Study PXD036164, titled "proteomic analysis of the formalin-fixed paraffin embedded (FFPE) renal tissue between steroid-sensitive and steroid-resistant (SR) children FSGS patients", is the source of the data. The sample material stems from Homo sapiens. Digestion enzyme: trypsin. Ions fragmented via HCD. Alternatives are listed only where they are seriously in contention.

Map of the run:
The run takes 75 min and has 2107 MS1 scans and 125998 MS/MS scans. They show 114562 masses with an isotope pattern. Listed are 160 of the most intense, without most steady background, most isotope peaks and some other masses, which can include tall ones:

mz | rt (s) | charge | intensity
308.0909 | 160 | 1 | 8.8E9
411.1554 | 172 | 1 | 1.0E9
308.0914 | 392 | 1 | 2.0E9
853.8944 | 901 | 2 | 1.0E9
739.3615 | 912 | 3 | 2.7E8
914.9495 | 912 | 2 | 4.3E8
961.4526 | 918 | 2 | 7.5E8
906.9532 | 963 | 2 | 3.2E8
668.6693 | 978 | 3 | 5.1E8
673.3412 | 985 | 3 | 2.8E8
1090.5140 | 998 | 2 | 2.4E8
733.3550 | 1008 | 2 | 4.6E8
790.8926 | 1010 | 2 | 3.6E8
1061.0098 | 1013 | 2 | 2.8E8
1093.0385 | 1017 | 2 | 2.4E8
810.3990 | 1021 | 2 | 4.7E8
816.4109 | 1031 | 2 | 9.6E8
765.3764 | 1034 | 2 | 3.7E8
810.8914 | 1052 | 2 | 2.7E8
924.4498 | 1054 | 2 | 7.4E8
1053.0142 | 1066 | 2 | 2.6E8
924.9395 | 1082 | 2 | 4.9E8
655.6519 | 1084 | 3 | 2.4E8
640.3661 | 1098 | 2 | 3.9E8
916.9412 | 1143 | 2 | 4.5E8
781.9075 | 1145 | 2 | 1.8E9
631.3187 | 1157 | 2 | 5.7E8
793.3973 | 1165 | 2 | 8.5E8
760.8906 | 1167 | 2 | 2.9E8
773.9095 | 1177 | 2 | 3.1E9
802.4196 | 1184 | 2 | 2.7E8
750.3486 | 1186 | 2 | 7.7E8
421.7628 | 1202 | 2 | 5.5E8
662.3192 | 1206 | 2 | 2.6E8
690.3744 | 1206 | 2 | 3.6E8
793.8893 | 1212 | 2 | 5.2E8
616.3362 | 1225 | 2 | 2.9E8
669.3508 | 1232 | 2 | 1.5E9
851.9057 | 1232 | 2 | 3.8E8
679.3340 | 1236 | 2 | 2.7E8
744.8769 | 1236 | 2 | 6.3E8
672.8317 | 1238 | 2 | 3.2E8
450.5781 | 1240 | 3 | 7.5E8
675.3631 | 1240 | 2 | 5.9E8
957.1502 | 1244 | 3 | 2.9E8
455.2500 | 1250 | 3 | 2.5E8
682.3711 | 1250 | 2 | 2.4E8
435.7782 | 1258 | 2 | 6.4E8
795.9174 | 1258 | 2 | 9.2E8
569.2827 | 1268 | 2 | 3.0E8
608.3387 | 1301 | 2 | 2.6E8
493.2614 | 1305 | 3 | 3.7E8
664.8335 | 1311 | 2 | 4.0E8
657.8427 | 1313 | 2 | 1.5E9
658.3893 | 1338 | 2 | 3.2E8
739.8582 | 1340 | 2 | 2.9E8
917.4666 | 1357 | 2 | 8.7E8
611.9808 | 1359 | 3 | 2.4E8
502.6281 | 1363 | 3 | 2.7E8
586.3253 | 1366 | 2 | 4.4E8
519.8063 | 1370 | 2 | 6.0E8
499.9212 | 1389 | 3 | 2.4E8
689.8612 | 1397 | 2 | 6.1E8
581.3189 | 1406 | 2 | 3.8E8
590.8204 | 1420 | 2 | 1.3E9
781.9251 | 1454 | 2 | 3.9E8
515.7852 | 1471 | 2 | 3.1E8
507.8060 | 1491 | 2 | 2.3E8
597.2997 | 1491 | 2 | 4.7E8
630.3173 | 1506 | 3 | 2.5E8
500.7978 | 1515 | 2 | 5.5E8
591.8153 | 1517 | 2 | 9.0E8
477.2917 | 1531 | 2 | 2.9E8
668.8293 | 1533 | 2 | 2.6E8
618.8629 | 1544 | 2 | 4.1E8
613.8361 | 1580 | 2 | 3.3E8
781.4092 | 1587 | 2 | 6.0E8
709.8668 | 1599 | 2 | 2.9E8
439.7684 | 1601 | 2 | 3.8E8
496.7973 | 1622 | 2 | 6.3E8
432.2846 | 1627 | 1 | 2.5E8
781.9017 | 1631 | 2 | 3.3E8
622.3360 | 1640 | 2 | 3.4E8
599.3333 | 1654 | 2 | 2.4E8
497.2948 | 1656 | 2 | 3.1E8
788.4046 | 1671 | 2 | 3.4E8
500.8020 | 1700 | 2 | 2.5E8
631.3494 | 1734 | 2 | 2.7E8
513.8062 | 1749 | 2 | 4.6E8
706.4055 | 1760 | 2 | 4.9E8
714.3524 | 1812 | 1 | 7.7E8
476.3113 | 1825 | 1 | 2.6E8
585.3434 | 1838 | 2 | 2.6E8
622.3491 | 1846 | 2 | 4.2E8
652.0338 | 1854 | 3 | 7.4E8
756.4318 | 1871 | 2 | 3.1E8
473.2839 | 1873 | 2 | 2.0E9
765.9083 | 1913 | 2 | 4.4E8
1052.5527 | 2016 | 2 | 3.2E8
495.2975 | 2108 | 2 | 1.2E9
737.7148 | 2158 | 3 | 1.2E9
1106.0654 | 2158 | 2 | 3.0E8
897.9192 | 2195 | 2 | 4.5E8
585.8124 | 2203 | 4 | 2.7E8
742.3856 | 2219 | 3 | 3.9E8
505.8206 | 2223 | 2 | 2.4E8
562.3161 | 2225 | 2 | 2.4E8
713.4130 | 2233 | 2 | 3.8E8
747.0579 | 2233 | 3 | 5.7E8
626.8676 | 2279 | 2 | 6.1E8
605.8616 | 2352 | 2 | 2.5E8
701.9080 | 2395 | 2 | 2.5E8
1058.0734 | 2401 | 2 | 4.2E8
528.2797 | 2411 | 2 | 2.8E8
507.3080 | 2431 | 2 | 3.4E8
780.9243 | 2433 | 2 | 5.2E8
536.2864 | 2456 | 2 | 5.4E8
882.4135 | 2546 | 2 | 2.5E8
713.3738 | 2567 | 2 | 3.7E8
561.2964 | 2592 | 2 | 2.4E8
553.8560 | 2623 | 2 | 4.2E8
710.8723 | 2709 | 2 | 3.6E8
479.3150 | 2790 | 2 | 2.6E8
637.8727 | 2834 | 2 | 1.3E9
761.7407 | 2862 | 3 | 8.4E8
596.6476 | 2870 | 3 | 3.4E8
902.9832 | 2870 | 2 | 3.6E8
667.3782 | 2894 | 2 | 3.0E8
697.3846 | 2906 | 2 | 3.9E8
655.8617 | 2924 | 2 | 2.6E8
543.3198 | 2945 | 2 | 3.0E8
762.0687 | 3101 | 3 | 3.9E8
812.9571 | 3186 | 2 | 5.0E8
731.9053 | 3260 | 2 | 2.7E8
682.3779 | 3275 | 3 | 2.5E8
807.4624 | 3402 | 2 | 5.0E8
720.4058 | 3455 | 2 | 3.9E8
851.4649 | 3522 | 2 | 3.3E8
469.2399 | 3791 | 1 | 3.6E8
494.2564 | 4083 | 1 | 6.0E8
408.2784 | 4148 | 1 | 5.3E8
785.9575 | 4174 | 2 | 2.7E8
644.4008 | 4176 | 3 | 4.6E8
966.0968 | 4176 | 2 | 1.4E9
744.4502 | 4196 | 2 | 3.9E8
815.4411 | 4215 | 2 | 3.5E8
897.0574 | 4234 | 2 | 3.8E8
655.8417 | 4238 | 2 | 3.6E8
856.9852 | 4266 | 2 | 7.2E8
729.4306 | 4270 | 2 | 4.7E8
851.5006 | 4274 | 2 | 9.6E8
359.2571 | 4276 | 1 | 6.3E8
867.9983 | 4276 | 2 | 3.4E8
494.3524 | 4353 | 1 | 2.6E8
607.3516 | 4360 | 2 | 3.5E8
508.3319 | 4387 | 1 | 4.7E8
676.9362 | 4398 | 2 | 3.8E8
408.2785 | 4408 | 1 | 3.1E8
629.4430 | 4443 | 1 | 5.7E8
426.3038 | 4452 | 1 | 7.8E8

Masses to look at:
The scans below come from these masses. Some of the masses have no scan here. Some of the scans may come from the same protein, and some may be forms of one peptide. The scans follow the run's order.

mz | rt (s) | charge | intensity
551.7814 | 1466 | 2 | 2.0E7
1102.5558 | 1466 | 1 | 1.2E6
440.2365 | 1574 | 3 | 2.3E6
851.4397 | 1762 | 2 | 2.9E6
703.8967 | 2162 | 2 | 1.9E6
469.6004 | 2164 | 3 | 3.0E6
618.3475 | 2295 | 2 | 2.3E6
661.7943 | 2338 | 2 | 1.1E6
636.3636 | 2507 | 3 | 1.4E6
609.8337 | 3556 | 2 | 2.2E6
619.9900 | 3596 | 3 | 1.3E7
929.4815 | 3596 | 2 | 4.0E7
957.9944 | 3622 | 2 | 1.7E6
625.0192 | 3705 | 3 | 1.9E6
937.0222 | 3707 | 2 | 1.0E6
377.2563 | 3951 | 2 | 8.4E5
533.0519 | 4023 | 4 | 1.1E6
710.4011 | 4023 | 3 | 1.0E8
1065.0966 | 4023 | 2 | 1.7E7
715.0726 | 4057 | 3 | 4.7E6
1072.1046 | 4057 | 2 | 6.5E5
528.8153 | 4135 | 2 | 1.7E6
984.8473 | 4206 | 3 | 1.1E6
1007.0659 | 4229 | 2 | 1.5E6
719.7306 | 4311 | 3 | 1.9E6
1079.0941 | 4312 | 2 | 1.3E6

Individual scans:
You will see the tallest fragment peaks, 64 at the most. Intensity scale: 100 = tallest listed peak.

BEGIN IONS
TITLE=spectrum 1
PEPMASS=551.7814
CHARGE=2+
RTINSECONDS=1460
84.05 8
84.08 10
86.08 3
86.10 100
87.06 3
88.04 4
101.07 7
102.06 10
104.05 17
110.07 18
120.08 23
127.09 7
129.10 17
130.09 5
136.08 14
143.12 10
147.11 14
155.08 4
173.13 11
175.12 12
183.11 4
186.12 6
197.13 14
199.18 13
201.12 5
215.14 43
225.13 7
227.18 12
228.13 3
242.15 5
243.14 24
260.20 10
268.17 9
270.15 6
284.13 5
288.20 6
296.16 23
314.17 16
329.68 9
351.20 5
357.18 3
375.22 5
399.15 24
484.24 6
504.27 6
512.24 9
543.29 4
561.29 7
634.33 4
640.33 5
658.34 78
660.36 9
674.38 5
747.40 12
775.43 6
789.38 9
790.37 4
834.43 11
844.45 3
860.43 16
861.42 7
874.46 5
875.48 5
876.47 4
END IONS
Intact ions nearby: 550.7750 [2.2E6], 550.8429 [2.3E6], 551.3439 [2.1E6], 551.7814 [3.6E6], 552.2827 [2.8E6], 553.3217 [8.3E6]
Best hit: ELAMPGEDLK [99%]
Source protein: Elongation factor Tu, mitochondrial (TUFM, P49411)
Peak assignments:
147.11  y1
260.20  y2
375.22  y3
504.27  y4
561.29  y5
658.34  y6
329.68  y6^2
789.38  y7
860.43  y8
243.14  b2
314.17  b3
129.10  y1-18
130.09  y1-17
543.29  y5-18
640.33  y6-18
225.13  b2-18
296.16  b3-18
102.06  a1
215.14  a2
127.09  internal PG-28
155.08  internal PG
284.13  internal PGE
399.15  internal PGED
512.24  internal PGEDL
84.05  Imm-E-18
84.08  Imm-K-17
86.10  Imm-L/I
88.04  Imm-D
104.05  Imm-M

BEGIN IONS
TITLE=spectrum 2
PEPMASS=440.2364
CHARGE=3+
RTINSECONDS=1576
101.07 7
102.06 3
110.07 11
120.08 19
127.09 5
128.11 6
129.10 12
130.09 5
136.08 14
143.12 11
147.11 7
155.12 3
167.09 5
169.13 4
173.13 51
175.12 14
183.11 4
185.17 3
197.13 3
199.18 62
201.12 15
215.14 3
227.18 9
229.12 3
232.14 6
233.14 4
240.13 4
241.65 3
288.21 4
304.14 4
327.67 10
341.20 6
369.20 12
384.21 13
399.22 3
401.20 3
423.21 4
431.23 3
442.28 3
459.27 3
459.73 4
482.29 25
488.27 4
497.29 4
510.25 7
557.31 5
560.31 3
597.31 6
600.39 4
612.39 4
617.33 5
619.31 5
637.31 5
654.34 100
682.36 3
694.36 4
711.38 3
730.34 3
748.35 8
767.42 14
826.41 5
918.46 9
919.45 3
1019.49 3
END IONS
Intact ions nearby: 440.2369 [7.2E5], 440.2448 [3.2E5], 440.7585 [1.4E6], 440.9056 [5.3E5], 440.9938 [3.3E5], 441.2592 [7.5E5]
Best hit: TVVTGIEMFH(cam)K [90%]
Source protein: Elongation factor Tu, mitochondrial (TUFM, P49411)
Peak assignments:
147.11  y1
341.20  y2
488.27  y3
619.31  y4
748.35  y5
431.23  y6^2
918.46  y7
459.73  y7^2
510.25  y8^2
201.12  b2
129.10  y1-18
130.09  y1-17
730.34  y5-18
183.11  b2-18
173.13  a2
102.06  Imm-E
110.07  Imm-H
120.08  Imm-F

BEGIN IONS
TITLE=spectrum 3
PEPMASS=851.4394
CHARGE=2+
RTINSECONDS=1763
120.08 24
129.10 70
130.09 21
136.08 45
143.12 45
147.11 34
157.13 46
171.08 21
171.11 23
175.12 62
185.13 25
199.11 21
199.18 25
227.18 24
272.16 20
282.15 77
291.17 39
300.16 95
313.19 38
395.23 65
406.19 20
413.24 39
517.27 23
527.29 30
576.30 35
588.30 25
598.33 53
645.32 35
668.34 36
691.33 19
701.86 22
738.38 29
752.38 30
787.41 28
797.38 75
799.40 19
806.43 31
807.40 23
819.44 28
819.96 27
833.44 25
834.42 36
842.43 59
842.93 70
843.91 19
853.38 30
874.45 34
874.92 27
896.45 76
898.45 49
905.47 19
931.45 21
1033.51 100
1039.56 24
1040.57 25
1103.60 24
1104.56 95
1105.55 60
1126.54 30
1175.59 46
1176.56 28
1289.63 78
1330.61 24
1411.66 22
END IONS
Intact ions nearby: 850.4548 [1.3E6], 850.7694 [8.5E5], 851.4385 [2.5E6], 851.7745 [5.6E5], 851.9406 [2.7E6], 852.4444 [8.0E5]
Best hit: (fo)-GITINAAHVEYSTAAR [90%]
Source protein: Elongation factor Tu, mitochondrial (TUFM, P49411)
Peak assignments:
175.12  y1
668.34  y6
797.38  y7
896.45  y8
1033.51  y9
1175.59  y11
588.30  y11^2
1289.63  y12
645.32  y12^2
701.86  y13^2
199.11  b2
300.16  b3
413.24  b4
598.33  b6
806.43  b8
282.15  b3-18
395.23  b4-18
171.11  a2
272.16  a3
842.43  parent-18^2
136.08  Imm-Y
842.93  parent-18^2 iso1

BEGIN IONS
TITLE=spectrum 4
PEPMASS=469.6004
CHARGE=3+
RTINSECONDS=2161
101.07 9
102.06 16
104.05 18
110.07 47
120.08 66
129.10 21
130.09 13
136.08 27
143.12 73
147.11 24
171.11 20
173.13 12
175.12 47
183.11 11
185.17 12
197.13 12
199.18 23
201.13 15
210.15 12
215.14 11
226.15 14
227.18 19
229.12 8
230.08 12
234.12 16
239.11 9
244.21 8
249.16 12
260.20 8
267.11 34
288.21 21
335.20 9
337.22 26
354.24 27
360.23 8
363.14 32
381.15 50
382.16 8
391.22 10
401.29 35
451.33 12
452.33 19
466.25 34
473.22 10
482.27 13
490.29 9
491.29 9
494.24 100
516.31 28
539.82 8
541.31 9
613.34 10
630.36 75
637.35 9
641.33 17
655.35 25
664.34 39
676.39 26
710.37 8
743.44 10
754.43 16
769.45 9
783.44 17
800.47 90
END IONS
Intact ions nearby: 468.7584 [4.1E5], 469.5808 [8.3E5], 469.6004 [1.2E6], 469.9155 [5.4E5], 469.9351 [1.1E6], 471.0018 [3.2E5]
Best hit: HENIIGINDIIR [99%]
Source protein: Mitogen-activated protein kinase 1 (MAPK1, P28482)
Peak assignments:
175.12  y1
288.21  y2
401.29  y3
516.31  y4
630.36  y5
743.44  y6
800.47  y7
267.11  b2
381.15  b3
494.24  b4
664.34  b6
613.34  y5-17
783.44  y7-17
363.14  b3-18
239.11  a2
143.12  internal IG-28
171.11  internal IG
199.18  internal II-28
201.13  internal DI-28
227.18  internal II
229.12  internal DI
230.08  internal ND
102.06  Imm-E
110.07  Imm-H

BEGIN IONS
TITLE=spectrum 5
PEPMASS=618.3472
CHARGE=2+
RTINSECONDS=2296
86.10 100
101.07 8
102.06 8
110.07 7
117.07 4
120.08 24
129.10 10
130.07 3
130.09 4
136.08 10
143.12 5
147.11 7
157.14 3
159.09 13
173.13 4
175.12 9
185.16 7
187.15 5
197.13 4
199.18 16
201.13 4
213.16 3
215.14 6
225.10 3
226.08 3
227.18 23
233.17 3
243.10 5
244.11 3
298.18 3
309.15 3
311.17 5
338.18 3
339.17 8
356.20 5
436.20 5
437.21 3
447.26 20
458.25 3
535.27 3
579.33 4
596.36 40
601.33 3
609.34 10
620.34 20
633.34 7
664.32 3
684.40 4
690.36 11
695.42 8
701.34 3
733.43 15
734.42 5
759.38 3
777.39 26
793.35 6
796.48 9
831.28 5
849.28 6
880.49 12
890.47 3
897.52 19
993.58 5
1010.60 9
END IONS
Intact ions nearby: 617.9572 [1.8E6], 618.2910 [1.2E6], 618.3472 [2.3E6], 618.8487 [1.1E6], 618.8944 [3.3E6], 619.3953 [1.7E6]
Best hit: QNLFLGSLTSR [99%]
Source protein: Mitochondrial import inner membrane translocase subunit TIM50 (TIMM50, Q3ZCQ8)
Peak assignments:
175.12  y1
620.34  y6
733.43  y7
880.49  y8
993.58  y9
243.10  b2
356.20  b3
225.10  b2-18
226.08  b2-17
338.18  b3-18
339.17  b3-17
101.07  a1
609.34  parent-18^2
86.10  Imm-L/I
120.08  Imm-F
Likely co-fragmented peptide: ILITTVPPNLR, 2+, precursor 618.89. Ions: b2 227.18, y5 596.36, y6 695.42, y7 796.48, y8 897.52, y9 1010.60

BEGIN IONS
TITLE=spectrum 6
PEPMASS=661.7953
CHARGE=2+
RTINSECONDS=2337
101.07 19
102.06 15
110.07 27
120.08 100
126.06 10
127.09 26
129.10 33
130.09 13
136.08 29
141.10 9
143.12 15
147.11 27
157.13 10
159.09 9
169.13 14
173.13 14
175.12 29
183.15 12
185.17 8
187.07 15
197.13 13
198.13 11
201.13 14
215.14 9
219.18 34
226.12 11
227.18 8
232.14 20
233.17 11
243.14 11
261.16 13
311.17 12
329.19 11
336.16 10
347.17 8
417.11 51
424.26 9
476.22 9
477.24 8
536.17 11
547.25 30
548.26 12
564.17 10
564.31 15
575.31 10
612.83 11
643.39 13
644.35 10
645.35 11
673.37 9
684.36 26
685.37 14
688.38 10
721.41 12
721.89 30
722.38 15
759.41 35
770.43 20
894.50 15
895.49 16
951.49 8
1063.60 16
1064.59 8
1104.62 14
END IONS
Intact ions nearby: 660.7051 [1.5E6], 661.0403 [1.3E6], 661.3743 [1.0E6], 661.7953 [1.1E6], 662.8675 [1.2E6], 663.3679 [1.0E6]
Best hit: C(pyrocam)SEGFVLAEDGR [65%]; or none of these [35%]
Source protein: Matrilin-2 (MATN2, O00339), if the peptide is right
Peak assignments:
175.12  y1
232.14  y2
347.17  y3
476.22  y4
547.25  y5
759.41  y7
417.11  b4
564.17  b5
102.06  Imm-E
120.08  Imm-F

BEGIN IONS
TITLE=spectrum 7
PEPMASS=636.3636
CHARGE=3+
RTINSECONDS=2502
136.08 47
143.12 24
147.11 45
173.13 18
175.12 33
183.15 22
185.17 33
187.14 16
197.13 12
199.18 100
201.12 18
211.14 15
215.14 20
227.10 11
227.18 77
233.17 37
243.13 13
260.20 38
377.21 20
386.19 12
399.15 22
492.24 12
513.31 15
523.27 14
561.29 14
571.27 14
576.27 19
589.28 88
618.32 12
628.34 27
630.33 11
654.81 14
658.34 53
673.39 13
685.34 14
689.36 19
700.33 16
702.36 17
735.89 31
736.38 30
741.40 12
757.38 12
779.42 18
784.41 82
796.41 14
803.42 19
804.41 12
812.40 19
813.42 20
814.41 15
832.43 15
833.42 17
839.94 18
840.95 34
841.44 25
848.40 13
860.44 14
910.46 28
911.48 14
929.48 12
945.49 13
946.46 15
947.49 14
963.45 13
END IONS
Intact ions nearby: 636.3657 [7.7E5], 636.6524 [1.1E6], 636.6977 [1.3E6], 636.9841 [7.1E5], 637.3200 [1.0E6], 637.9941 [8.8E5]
Best hit: IILPPEK(me)ELAMPGEDLK [20%]; or IILPPE(me)KELAMPGEDLK [10%]; or IILPPEKE(me)LAMPGEDLK [10%]; or none of these [60%]
Too few site-determining ions to place the modification firmly.
Source protein: Elongation factor Tu, mitochondrial (TUFM, P49411), if the peptide is right
Peak assignments (top candidate):
147.11  y1
260.20  y2
561.29  y5
658.34  y6
860.44  y8
735.89  y13^2
784.41  y14^2
523.27  y14^3
840.95  y15^2
227.18  b2
386.19  y7-18^2
832.43  y15-17^2
199.18  a2
399.15  internal PGED

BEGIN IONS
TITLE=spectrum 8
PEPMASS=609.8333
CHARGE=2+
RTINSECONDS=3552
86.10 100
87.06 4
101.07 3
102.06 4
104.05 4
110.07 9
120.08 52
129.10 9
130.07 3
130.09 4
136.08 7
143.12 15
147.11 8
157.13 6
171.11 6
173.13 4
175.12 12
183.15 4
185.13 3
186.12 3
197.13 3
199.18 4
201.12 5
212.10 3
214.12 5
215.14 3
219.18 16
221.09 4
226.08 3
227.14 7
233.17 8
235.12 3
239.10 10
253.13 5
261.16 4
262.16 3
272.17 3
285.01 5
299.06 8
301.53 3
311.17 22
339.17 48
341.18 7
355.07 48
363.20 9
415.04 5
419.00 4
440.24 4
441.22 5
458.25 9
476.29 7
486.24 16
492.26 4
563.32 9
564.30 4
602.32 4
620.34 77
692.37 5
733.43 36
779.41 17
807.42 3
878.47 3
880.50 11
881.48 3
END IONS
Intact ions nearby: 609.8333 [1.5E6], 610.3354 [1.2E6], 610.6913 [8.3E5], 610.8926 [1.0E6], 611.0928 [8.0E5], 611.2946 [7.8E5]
Against scan 5, the neutral mass is about 17.03 Da lighter. The peaks in common include that scan's y1, y6, y7 and y8. Shifted by that mass: that scan's b2 to 226.08, b3 to 339.17.
Best hit: (pyro)-QNLFLGSLTSR [99%]
Source protein: Mitochondrial import inner membrane translocase subunit TIM50 (TIMM50, Q3ZCQ8)
Peak assignments:
175.12  y1
363.20  y3
563.32  y5
620.34  y6
733.43  y7
880.50  y8
226.08  b2
339.17  b3
486.24  b4
311.17  a3
458.25  a4
143.12  internal LG-28
171.11  internal LG
173.13  internal SL-28
197.13  internal LT-18
201.12  internal SL
215.14  internal LT
233.17  internal LF-28
261.16  internal LF
86.10  Imm-L/I
87.06  Imm-N
101.07  Imm-Q
120.08  Imm-F

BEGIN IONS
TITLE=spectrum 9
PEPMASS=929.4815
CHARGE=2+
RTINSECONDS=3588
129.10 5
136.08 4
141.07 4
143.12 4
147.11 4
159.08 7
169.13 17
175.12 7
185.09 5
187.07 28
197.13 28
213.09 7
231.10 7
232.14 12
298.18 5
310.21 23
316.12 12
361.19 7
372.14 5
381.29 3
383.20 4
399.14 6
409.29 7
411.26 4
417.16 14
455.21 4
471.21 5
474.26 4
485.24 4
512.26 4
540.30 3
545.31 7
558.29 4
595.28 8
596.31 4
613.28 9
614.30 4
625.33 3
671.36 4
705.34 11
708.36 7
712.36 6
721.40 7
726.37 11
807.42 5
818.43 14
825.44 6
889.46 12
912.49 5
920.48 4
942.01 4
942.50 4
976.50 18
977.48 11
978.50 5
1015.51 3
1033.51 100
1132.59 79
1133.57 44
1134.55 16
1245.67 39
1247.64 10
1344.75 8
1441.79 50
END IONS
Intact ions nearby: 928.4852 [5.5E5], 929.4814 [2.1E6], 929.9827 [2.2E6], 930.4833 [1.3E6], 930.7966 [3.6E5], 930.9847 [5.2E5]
Best hit: GEETPVIVGSALC(cam)ALEGR [99%]
Source protein: Elongation factor Tu, mitochondrial (TUFM, P49411)
Peak assignments:
175.12  y1
232.14  y2
361.19  y3
474.26  y4
545.31  y5
705.34  y6
818.43  y7
889.46  y8
976.50  y9
1033.51  y10
1132.59  y11
1245.67  y12
1344.75  y13
1441.79  y14
721.40  y14^2
187.07  b2
316.12  b3
417.16  b4
613.28  b6
726.37  b7
825.44  b8
1015.51  y10-18
558.29  y11-17^2
595.28  b6-18
708.36  b7-18
807.42  b8-18
159.08  a2
920.48  parent-18^2
169.13  internal PV-28
197.13  internal PV
213.09  internal ET-18
231.10  internal ET
298.18  internal TPV
310.21  internal PVI
411.26  internal TPVI

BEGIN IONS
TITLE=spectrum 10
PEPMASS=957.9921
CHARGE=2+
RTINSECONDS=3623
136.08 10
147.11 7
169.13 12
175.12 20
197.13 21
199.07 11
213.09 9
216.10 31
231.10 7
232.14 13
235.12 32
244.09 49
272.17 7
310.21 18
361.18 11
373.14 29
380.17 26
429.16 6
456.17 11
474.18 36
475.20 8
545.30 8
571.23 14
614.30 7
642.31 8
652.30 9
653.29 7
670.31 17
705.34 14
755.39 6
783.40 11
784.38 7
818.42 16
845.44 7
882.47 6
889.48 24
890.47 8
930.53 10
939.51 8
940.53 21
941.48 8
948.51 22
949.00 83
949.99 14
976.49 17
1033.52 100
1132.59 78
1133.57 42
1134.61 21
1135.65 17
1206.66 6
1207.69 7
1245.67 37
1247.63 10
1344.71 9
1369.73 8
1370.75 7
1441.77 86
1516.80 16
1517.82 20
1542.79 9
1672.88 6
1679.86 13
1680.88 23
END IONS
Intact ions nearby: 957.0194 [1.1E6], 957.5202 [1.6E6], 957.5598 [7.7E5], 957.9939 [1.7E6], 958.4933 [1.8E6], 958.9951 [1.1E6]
Compared with scan 9, the neutral mass is about 57.02 Da heavier. Shared peaks include that scan's y5, y6, y7, y9, y10, y11, y12 and y14. Shifted by that mass: scan 9's b2 to 244.09, b3 to 373.14, b4 to 474.18, b6 to 670.31, b7 to 783.40.
Best hit: (cam)-GEETPVIVGSALC(cam)ALEGR [65%]; or GE(cam)ETPVIVGSALC(cam)ALEGR [5%]; or none of these [30%]
Too few site-determining ions to place the modification firmly.
Source protein: Elongation factor Tu, mitochondrial (TUFM, P49411), if the peptide is right
Peak assignments (top candidate):
175.12  y1
232.14  y2
361.18  y3
545.30  y5
705.34  y6
818.42  y7
976.49  y9
1033.52  y10
1132.59  y11
1245.67  y12
1344.71  y13
1441.77  y14
244.09  b2
373.14  b3
474.18  b4
571.23  b5
670.31  b6
783.40  b7
882.47  b8
456.17  b4-18
652.30  b6-18
216.10  a2
642.31  a6
169.13  internal PV-28
197.13  internal PV
213.09  internal ET-18
231.10  internal ET
310.21  internal PVI

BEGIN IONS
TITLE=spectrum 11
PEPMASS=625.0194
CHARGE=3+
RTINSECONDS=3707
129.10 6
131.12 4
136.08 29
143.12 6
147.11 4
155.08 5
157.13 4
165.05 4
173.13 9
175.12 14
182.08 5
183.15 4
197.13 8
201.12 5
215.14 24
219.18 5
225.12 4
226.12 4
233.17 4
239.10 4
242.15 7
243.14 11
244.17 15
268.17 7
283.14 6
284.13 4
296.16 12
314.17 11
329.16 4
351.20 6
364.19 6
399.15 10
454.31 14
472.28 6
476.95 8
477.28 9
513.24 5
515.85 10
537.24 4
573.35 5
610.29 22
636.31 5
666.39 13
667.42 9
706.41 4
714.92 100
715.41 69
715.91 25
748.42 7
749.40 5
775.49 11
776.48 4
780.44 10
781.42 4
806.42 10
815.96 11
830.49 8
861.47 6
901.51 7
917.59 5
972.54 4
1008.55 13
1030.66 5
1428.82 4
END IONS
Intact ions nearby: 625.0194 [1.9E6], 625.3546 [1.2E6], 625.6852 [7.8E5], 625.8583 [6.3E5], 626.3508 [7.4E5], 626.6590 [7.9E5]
Relative to scan 1, the neutral mass is about 770.49 Da heavier. The peaks in common include that scan's b2 and b3. Shifted by that mass, divided by the ion's charge: that scan's y1 to 917.59 (y7 here), y6 to 1428.82 (y12 here), y6^2 to 714.92 (y12^2 here).
Best hit: ELAMPGEDLK(me)FNLILR [90%]
Source protein: Elongation factor Tu, mitochondrial (TUFM, P49411)
Peak assignments:
175.12  y1
775.49  y6
917.59  y7
515.85  y8^2
573.35  y9^2
666.39  y11^2
1428.82  y12
714.92  y12^2
780.44  y13^2
815.96  y14^2
243.14  b2
314.17  b3
706.41  y12-17^2
225.12  b2-18
296.16  b3-18
215.14  a2
399.15  internal PGED
454.31  internal NLIL

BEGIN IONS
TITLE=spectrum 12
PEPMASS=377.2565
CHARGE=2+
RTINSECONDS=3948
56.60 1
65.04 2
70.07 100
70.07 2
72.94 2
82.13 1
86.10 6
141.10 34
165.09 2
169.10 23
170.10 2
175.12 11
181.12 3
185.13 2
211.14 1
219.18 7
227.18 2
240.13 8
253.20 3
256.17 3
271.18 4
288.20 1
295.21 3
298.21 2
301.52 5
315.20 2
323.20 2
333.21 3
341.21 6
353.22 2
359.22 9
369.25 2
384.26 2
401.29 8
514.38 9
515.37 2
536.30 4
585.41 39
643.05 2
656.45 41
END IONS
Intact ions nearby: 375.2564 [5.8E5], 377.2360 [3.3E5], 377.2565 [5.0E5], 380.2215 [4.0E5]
Best hit: LPAALLR [40%]; or ALAPLLR [15%]; or none of these [45%]
The fragments do not clearly separate these candidates.
Peak assignments (top candidate):
175.12  y1
288.20  y2
401.29  y3
211.14  b2
353.22  b4
271.18  y2-17
384.26  y3-17
240.13  internal PAA
256.17  internal AAL
298.21  internal ALL
369.25  internal AALL
70.07  Imm-P
86.10  Imm-L/I

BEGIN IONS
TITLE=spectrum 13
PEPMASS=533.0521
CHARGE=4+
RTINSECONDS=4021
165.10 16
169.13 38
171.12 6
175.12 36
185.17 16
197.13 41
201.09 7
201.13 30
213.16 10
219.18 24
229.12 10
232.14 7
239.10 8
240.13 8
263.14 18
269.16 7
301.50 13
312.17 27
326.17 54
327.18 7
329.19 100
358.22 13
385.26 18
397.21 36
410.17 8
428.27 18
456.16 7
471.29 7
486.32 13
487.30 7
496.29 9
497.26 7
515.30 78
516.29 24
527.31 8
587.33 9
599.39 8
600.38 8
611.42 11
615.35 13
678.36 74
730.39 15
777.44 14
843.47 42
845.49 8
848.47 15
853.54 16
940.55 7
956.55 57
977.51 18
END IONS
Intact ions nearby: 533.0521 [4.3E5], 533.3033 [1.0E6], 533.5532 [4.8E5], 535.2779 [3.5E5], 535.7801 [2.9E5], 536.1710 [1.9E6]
Best hit: DLEKPFLLPVEAVYSVPGR [99%]
Source protein: Elongation factor Tu, mitochondrial (TUFM, P49411)
Peak assignments:
175.12  y1
232.14  y2
329.19  y3
165.10  y3^2
428.27  y4
515.30  y5
678.36  y6
777.44  y7
848.47  y8
977.51  y9
587.33  y11^2
229.12  b2
730.39  b6
843.47  b7
956.55  b8
527.31  b9^2
312.17  y3-17
201.13  a2
169.13  internal PV-28
171.12  internal AV
197.13  internal PV
201.09  internal EA
263.14  internal VY
326.17  internal PVE
397.21  internal PVEA

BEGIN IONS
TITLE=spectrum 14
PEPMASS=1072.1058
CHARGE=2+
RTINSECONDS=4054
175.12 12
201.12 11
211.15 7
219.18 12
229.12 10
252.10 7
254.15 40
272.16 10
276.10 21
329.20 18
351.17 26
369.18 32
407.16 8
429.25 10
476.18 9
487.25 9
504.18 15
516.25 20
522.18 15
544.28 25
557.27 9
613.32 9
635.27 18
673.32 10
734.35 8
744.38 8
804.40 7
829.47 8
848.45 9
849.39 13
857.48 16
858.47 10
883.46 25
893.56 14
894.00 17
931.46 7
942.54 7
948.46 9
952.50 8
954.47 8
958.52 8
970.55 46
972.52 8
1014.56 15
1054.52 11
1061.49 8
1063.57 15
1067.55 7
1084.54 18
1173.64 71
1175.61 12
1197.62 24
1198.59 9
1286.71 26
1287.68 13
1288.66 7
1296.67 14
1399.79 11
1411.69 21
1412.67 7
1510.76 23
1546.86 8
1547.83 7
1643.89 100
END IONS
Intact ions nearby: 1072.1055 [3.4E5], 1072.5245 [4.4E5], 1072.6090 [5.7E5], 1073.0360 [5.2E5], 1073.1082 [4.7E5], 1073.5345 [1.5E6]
Against scan 13, the neutral mass is about 14.02 Da heavier. The peaks in common include scan 13's b2, y1 and y3. Moved by the same mass: that scan's b7 to 857.48.
Best hit: DLEK(me)PFLLPVEAVYSVPGR [65%]; or DLE(me)KPFLLPVEAVYSVPGR [25%]
Too few site-determining ions to place the modification firmly.
Source protein: Elongation factor Tu, mitochondrial (TUFM, P49411)
Peak assignments (top candidate):
175.12  y1
329.20  y3
848.45  y8
1173.64  y11
1286.71  y12
1399.79  y13
1546.86  y14
1643.89  y15
1014.56  y18^2
229.12  b2
744.38  b6
857.48  b7
970.55  b8
858.47  b15^2
201.12  a2
1063.57  parent-17^2

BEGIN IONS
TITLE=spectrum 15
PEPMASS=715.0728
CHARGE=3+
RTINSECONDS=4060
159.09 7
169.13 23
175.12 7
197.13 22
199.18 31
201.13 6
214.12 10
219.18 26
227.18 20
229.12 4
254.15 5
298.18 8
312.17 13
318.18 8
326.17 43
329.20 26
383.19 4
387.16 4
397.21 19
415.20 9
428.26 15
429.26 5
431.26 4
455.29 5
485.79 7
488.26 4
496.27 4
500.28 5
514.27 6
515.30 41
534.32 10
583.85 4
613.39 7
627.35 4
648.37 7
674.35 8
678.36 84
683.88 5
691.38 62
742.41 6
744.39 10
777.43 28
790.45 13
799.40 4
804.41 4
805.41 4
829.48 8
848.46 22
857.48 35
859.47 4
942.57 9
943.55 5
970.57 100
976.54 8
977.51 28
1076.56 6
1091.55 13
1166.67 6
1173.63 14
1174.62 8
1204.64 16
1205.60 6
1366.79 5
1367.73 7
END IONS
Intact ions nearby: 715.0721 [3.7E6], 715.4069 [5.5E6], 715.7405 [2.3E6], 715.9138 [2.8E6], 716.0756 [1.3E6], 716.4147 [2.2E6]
Relative to scan 13, this peptide measures about 14.02 Da heavier. Recurring here: scan 13's y1, y3, y4, y5, y6, y7, y8 and y9. Moved by the same mass, divided by the ion's charge: scan 13's b6 to 744.39, b7 to 857.48, b8 to 970.57, b9^2 to 534.32.
Best hit: DLEK(me)PFLLPVEAVYSVPGR [55%]; or DLE(me)KPFLLPVEAVYSVPGR [20%]; or D(me)LEKPFLLPVEAVYSVPGR [10%]; or none of these [15%]
Too few site-determining ions to place the modification firmly.
Source protein: Elongation factor Tu, mitochondrial (TUFM, P49411)
Peak assignments (top candidate):
175.12  y1
329.20  y3
428.26  y4
515.30  y5
678.36  y6
777.43  y7
848.46  y8
977.51  y9
1173.63  y11
229.12  b2
744.39  b6
857.48  b7
970.57  b8
485.79  b8^2
534.32  b9^2
583.85  b10^2
648.37  b11^2
683.88  b12^2
312.17  y3-17
976.54  b18-17^2
201.13  a2
829.48  a7
942.57  a8
169.13  internal PV-28
197.13  internal PV
199.18  internal LL-28
227.18  internal LL
254.15  internal VPG
326.17  internal PVE
397.21  internal PVEA

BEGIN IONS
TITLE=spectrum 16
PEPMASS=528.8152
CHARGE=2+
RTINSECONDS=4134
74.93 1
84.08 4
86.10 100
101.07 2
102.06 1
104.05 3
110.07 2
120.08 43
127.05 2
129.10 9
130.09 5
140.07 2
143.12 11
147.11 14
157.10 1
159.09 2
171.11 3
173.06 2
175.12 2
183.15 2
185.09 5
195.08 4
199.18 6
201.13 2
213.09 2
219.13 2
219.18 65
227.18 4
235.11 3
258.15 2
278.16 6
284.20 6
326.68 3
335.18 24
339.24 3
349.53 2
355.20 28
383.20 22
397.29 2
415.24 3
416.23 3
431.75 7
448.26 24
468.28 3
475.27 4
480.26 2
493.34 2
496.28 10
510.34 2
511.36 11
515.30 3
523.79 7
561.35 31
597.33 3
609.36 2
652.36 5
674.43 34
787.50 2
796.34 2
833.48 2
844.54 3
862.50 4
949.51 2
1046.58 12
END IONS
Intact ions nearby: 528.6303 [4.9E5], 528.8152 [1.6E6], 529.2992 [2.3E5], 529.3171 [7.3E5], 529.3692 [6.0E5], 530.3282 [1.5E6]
Best hit: (pyro)-QTGLLLLGMK [99%]
Source protein: Peroxisomal sarcosine oxidase (PIPOX, Q9P0Z9)
Peak assignments:
147.11  y1
278.16  y2
335.18  y3
448.26  y4
561.35  y5
674.43  y6
844.54  y8
213.09  b2
383.20  b4
496.28  b5
609.36  b6
129.10  y1-18
130.09  y1-17
195.08  b2-18
185.09  a2
355.20  a4
468.28  a5
143.12  internal GL-28
171.11  internal GL
199.18  internal LL-28
227.18  internal LL
284.20  internal GLL
84.08  Imm-K-17
86.10  Imm-L/I
101.07  Imm-Q
104.05  Imm-M

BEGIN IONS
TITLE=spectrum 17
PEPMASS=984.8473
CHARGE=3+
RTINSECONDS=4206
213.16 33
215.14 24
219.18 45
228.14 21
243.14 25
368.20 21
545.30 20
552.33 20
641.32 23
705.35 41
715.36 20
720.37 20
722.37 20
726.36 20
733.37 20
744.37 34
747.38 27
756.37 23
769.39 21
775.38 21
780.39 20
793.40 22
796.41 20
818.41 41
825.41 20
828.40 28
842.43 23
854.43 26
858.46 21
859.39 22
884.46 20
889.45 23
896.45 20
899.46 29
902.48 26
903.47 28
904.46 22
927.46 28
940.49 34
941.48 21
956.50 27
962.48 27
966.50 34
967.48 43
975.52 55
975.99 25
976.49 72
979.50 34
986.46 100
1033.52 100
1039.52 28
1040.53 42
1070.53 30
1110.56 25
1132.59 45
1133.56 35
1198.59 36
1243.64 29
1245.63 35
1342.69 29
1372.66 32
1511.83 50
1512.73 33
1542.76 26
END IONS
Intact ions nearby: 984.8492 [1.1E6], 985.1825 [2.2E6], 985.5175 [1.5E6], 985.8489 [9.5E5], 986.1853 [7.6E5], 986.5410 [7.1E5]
Best hit: ELLTEFGYK(me)GEETPVIVGSALC(cam)ALEGR [25%]; or ELLTEFGYKGE(me)ETPVIVGSALC(cam)ALEGR [10%]; or none of these [65%]
Too few site-determining ions to place the modification firmly.
Source protein: Elongation factor Tu, mitochondrial (TUFM, P49411), if the peptide is right
Peak assignments (top candidate):
545.30  y5
705.35  y6
818.41  y7
889.45  y8
976.49  y9
1033.52  y10
1132.59  y11
1110.56  y21^2
243.14  b2
733.37  b6
641.32  b11^2
756.37  b13^2
854.43  b15^2
715.36  b6-18
215.14  a2

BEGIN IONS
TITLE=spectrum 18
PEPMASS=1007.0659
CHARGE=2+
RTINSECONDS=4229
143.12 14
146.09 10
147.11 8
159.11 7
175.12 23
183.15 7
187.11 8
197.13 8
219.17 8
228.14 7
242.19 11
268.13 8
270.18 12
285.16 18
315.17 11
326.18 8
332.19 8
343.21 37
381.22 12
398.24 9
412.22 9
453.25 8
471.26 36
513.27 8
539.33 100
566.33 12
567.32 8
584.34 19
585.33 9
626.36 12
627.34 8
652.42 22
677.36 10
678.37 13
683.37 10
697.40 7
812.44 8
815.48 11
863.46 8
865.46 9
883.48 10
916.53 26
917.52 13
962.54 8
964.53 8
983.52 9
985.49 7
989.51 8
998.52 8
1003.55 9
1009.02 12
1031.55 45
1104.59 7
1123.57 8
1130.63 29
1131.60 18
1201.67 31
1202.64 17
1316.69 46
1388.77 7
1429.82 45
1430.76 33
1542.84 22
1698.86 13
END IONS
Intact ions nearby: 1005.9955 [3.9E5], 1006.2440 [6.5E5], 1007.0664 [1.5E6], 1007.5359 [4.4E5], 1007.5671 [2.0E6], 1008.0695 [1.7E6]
Best hit: SVQK(fo)LLDAVDTYIPVPAR [90%]
Source protein: Elongation factor Tu, mitochondrial (TUFM, P49411)
Peak assignments:
175.12  y1
343.21  y3
539.33  y5
652.42  y6
815.48  y7
916.53  y8
1031.55  y9
1130.63  y10
1201.67  y11
1316.69  y12
1542.84  y14
187.11  b2
315.17  b3
471.26  b4
584.34  b5
326.18  y3-17
453.25  b4-18
566.33  b5-18
567.32  b5-17
159.11  a2
197.13  internal PV
228.14  internal VQ
242.19  internal K(fo)L-28
270.18  internal K(fo)L
285.16  internal QK(fo)
398.24  internal QK(fo)L

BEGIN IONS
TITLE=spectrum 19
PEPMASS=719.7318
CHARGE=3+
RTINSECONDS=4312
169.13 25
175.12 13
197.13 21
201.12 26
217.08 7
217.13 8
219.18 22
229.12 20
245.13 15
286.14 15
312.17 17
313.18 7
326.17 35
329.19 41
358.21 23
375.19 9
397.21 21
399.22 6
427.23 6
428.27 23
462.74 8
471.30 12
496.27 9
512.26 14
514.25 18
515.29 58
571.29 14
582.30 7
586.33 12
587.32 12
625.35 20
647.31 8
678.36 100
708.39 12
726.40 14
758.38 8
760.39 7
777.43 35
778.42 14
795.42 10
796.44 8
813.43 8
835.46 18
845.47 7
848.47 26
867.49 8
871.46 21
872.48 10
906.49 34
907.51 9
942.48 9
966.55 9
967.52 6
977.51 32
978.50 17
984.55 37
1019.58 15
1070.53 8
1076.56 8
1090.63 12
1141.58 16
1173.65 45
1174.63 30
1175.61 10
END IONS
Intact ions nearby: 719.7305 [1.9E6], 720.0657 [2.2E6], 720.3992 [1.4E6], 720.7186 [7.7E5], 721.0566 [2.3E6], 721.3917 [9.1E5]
Against scan 13, this peptide measures about 27.99 Da heavier. The peaks in common include scan 13's y3, y4, y5, y6, y7, y8, y9 and y11^2. Shifted by that mass: that scan's b6 to 758.38, b7 to 871.46, b8 to 984.55.
Best hit: DLEK(fo)PFLLPVEAVYSVPGR [80%]; or (fo)-DLEKPFLLPVEAVYSVPGR [5%]
Too few site-determining ions to place the modification firmly.
Source protein: Elongation factor Tu, mitochondrial (TUFM, P49411)
Peak assignments (top candidate):
175.12  y1
329.19  y3
428.27  y4
515.29  y5
678.36  y6
777.43  y7
848.47  y8
977.51  y9
1173.65  y11
587.32  y11^2
229.12  b2
514.25  b4
758.38  b6
871.46  b7
984.55  b8
312.17  y3-17
427.23  b7-18^2
966.55  b8-18
967.52  b8-17
813.43  b14-17^2
906.49  b16-17^2
201.12  a2
169.13  internal PV-28
197.13  internal PV
217.13  internal PF-28
245.13  internal PF
286.14  internal EK(fo)
326.17  internal PVE
358.21  internal PFL
397.21  internal PVEA
399.22  internal LEK(fo)
471.30  internal PFLL

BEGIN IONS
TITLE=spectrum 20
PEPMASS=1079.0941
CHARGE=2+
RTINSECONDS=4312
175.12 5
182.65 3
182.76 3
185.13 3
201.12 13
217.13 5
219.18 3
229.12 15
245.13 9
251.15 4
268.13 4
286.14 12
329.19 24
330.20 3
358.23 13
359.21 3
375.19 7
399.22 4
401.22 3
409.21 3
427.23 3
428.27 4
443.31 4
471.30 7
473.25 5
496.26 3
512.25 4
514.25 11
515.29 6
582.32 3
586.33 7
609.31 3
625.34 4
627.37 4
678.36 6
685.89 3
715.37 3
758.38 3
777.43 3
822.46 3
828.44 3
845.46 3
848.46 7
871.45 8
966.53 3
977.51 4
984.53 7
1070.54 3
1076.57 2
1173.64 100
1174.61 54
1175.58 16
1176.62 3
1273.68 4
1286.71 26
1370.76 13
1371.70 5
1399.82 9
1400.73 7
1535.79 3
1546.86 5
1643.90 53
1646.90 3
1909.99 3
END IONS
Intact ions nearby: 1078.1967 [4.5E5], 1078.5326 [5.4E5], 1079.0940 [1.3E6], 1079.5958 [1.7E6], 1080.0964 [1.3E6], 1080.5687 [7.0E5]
Compared with scan 13, this peptide measures about 27.99 Da heavier. The peaks in common include scan 13's y1, y3, y4, y5, y6, y7, y8 and y9. Shifted by that mass: scan 13's b6 to 758.38, b7 to 871.45, b8 to 984.53.
Best hit: DLEK(fo)PFLLPVEAVYSVPGR [90%]
Source protein: Elongation factor Tu, mitochondrial (TUFM, P49411)
Peak assignments:
175.12  y1
329.19  y3
428.27  y4
515.29  y5
678.36  y6
777.43  y7
848.46  y8
977.51  y9
1076.57  y10
1173.64  y11
1286.71  y12
1546.86  y14
1643.90  y15
822.46  y15^2
229.12  b2
514.25  b4
758.38  b6
871.45  b7
984.53  b8
966.53  b8-18
582.32  b10-17^2
201.12  a2
217.13  internal PF-28
245.13  internal PF
268.13  internal EK(fo)-18
286.14  internal EK(fo)
399.22  internal LEK(fo)
401.22  internal K(fo)PF

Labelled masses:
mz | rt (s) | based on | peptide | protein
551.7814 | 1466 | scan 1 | ELAMPGEDLK | TUFM
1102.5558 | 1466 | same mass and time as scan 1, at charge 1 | ELAMPGEDLK | TUFM
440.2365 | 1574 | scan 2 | TVVTGIEMFH(cam)K | TUFM
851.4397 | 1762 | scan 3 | (fo)-GITINAAHVEYSTAAR | TUFM
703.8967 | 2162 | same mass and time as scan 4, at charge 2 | HENIIGINDIIR | MAPK1
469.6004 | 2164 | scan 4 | HENIIGINDIIR | MAPK1
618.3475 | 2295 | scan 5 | QNLFLGSLTSR | TIMM50
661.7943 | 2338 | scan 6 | C(pyrocam)SEGFVLAEDGR (uncertain) | MATN2, if the peptide is right
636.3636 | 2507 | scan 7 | IILPPEK(me)ELAMPGEDLK (only a guess) | TUFM, if the peptide is right
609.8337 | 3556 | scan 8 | (pyro)-QNLFLGSLTSR | TIMM50
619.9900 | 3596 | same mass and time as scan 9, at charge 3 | GEETPVIVGSALC(cam)ALEGR | TUFM
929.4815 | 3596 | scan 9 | GEETPVIVGSALC(cam)ALEGR | TUFM
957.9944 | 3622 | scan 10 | (cam)-GEETPVIVGSALC(cam)ALEGR (uncertain) | TUFM, if the peptide is right
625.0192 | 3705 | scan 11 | ELAMPGEDLK(me)FNLILR | TUFM
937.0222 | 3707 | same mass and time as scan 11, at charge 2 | ELAMPGEDLK(me)FNLILR | TUFM
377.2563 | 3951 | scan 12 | LPAALLR (only a guess) | -
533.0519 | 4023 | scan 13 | DLEKPFLLPVEAVYSVPGR | TUFM
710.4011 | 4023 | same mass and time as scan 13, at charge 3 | DLEKPFLLPVEAVYSVPGR | TUFM
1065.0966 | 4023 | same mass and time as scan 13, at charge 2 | DLEKPFLLPVEAVYSVPGR | TUFM
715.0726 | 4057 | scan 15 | DLEK(me)PFLLPVEAVYSVPGR (site uncertain) | TUFM
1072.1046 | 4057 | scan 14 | DLEK(me)PFLLPVEAVYSVPGR (site uncertain) | TUFM
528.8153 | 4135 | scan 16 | (pyro)-QTGLLLLGMK | PIPOX
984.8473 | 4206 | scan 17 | ELLTEFGYK(me)GEETPVIVGSALC(cam)ALEGR (only a guess) | TUFM, if the peptide is right
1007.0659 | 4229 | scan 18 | SVQK(fo)LLDAVDTYIPVPAR | TUFM
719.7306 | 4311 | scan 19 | DLEK(fo)PFLLPVEAVYSVPGR (site uncertain) | TUFM
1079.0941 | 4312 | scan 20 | DLEK(fo)PFLLPVEAVYSVPGR | TUFM

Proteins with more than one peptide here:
- Scans 1, 2, 3, 9, 11, 13, 14, 15, 18, 19 and 20: 7 peptides of Elongation factor Tu, mitochondrial (TUFM, P49411). These scans cover residues 108-123, 213-230, 238-274, 304-314 and 399-414 of its 455 residues. Scans 7, 10 and 17 may belong here too.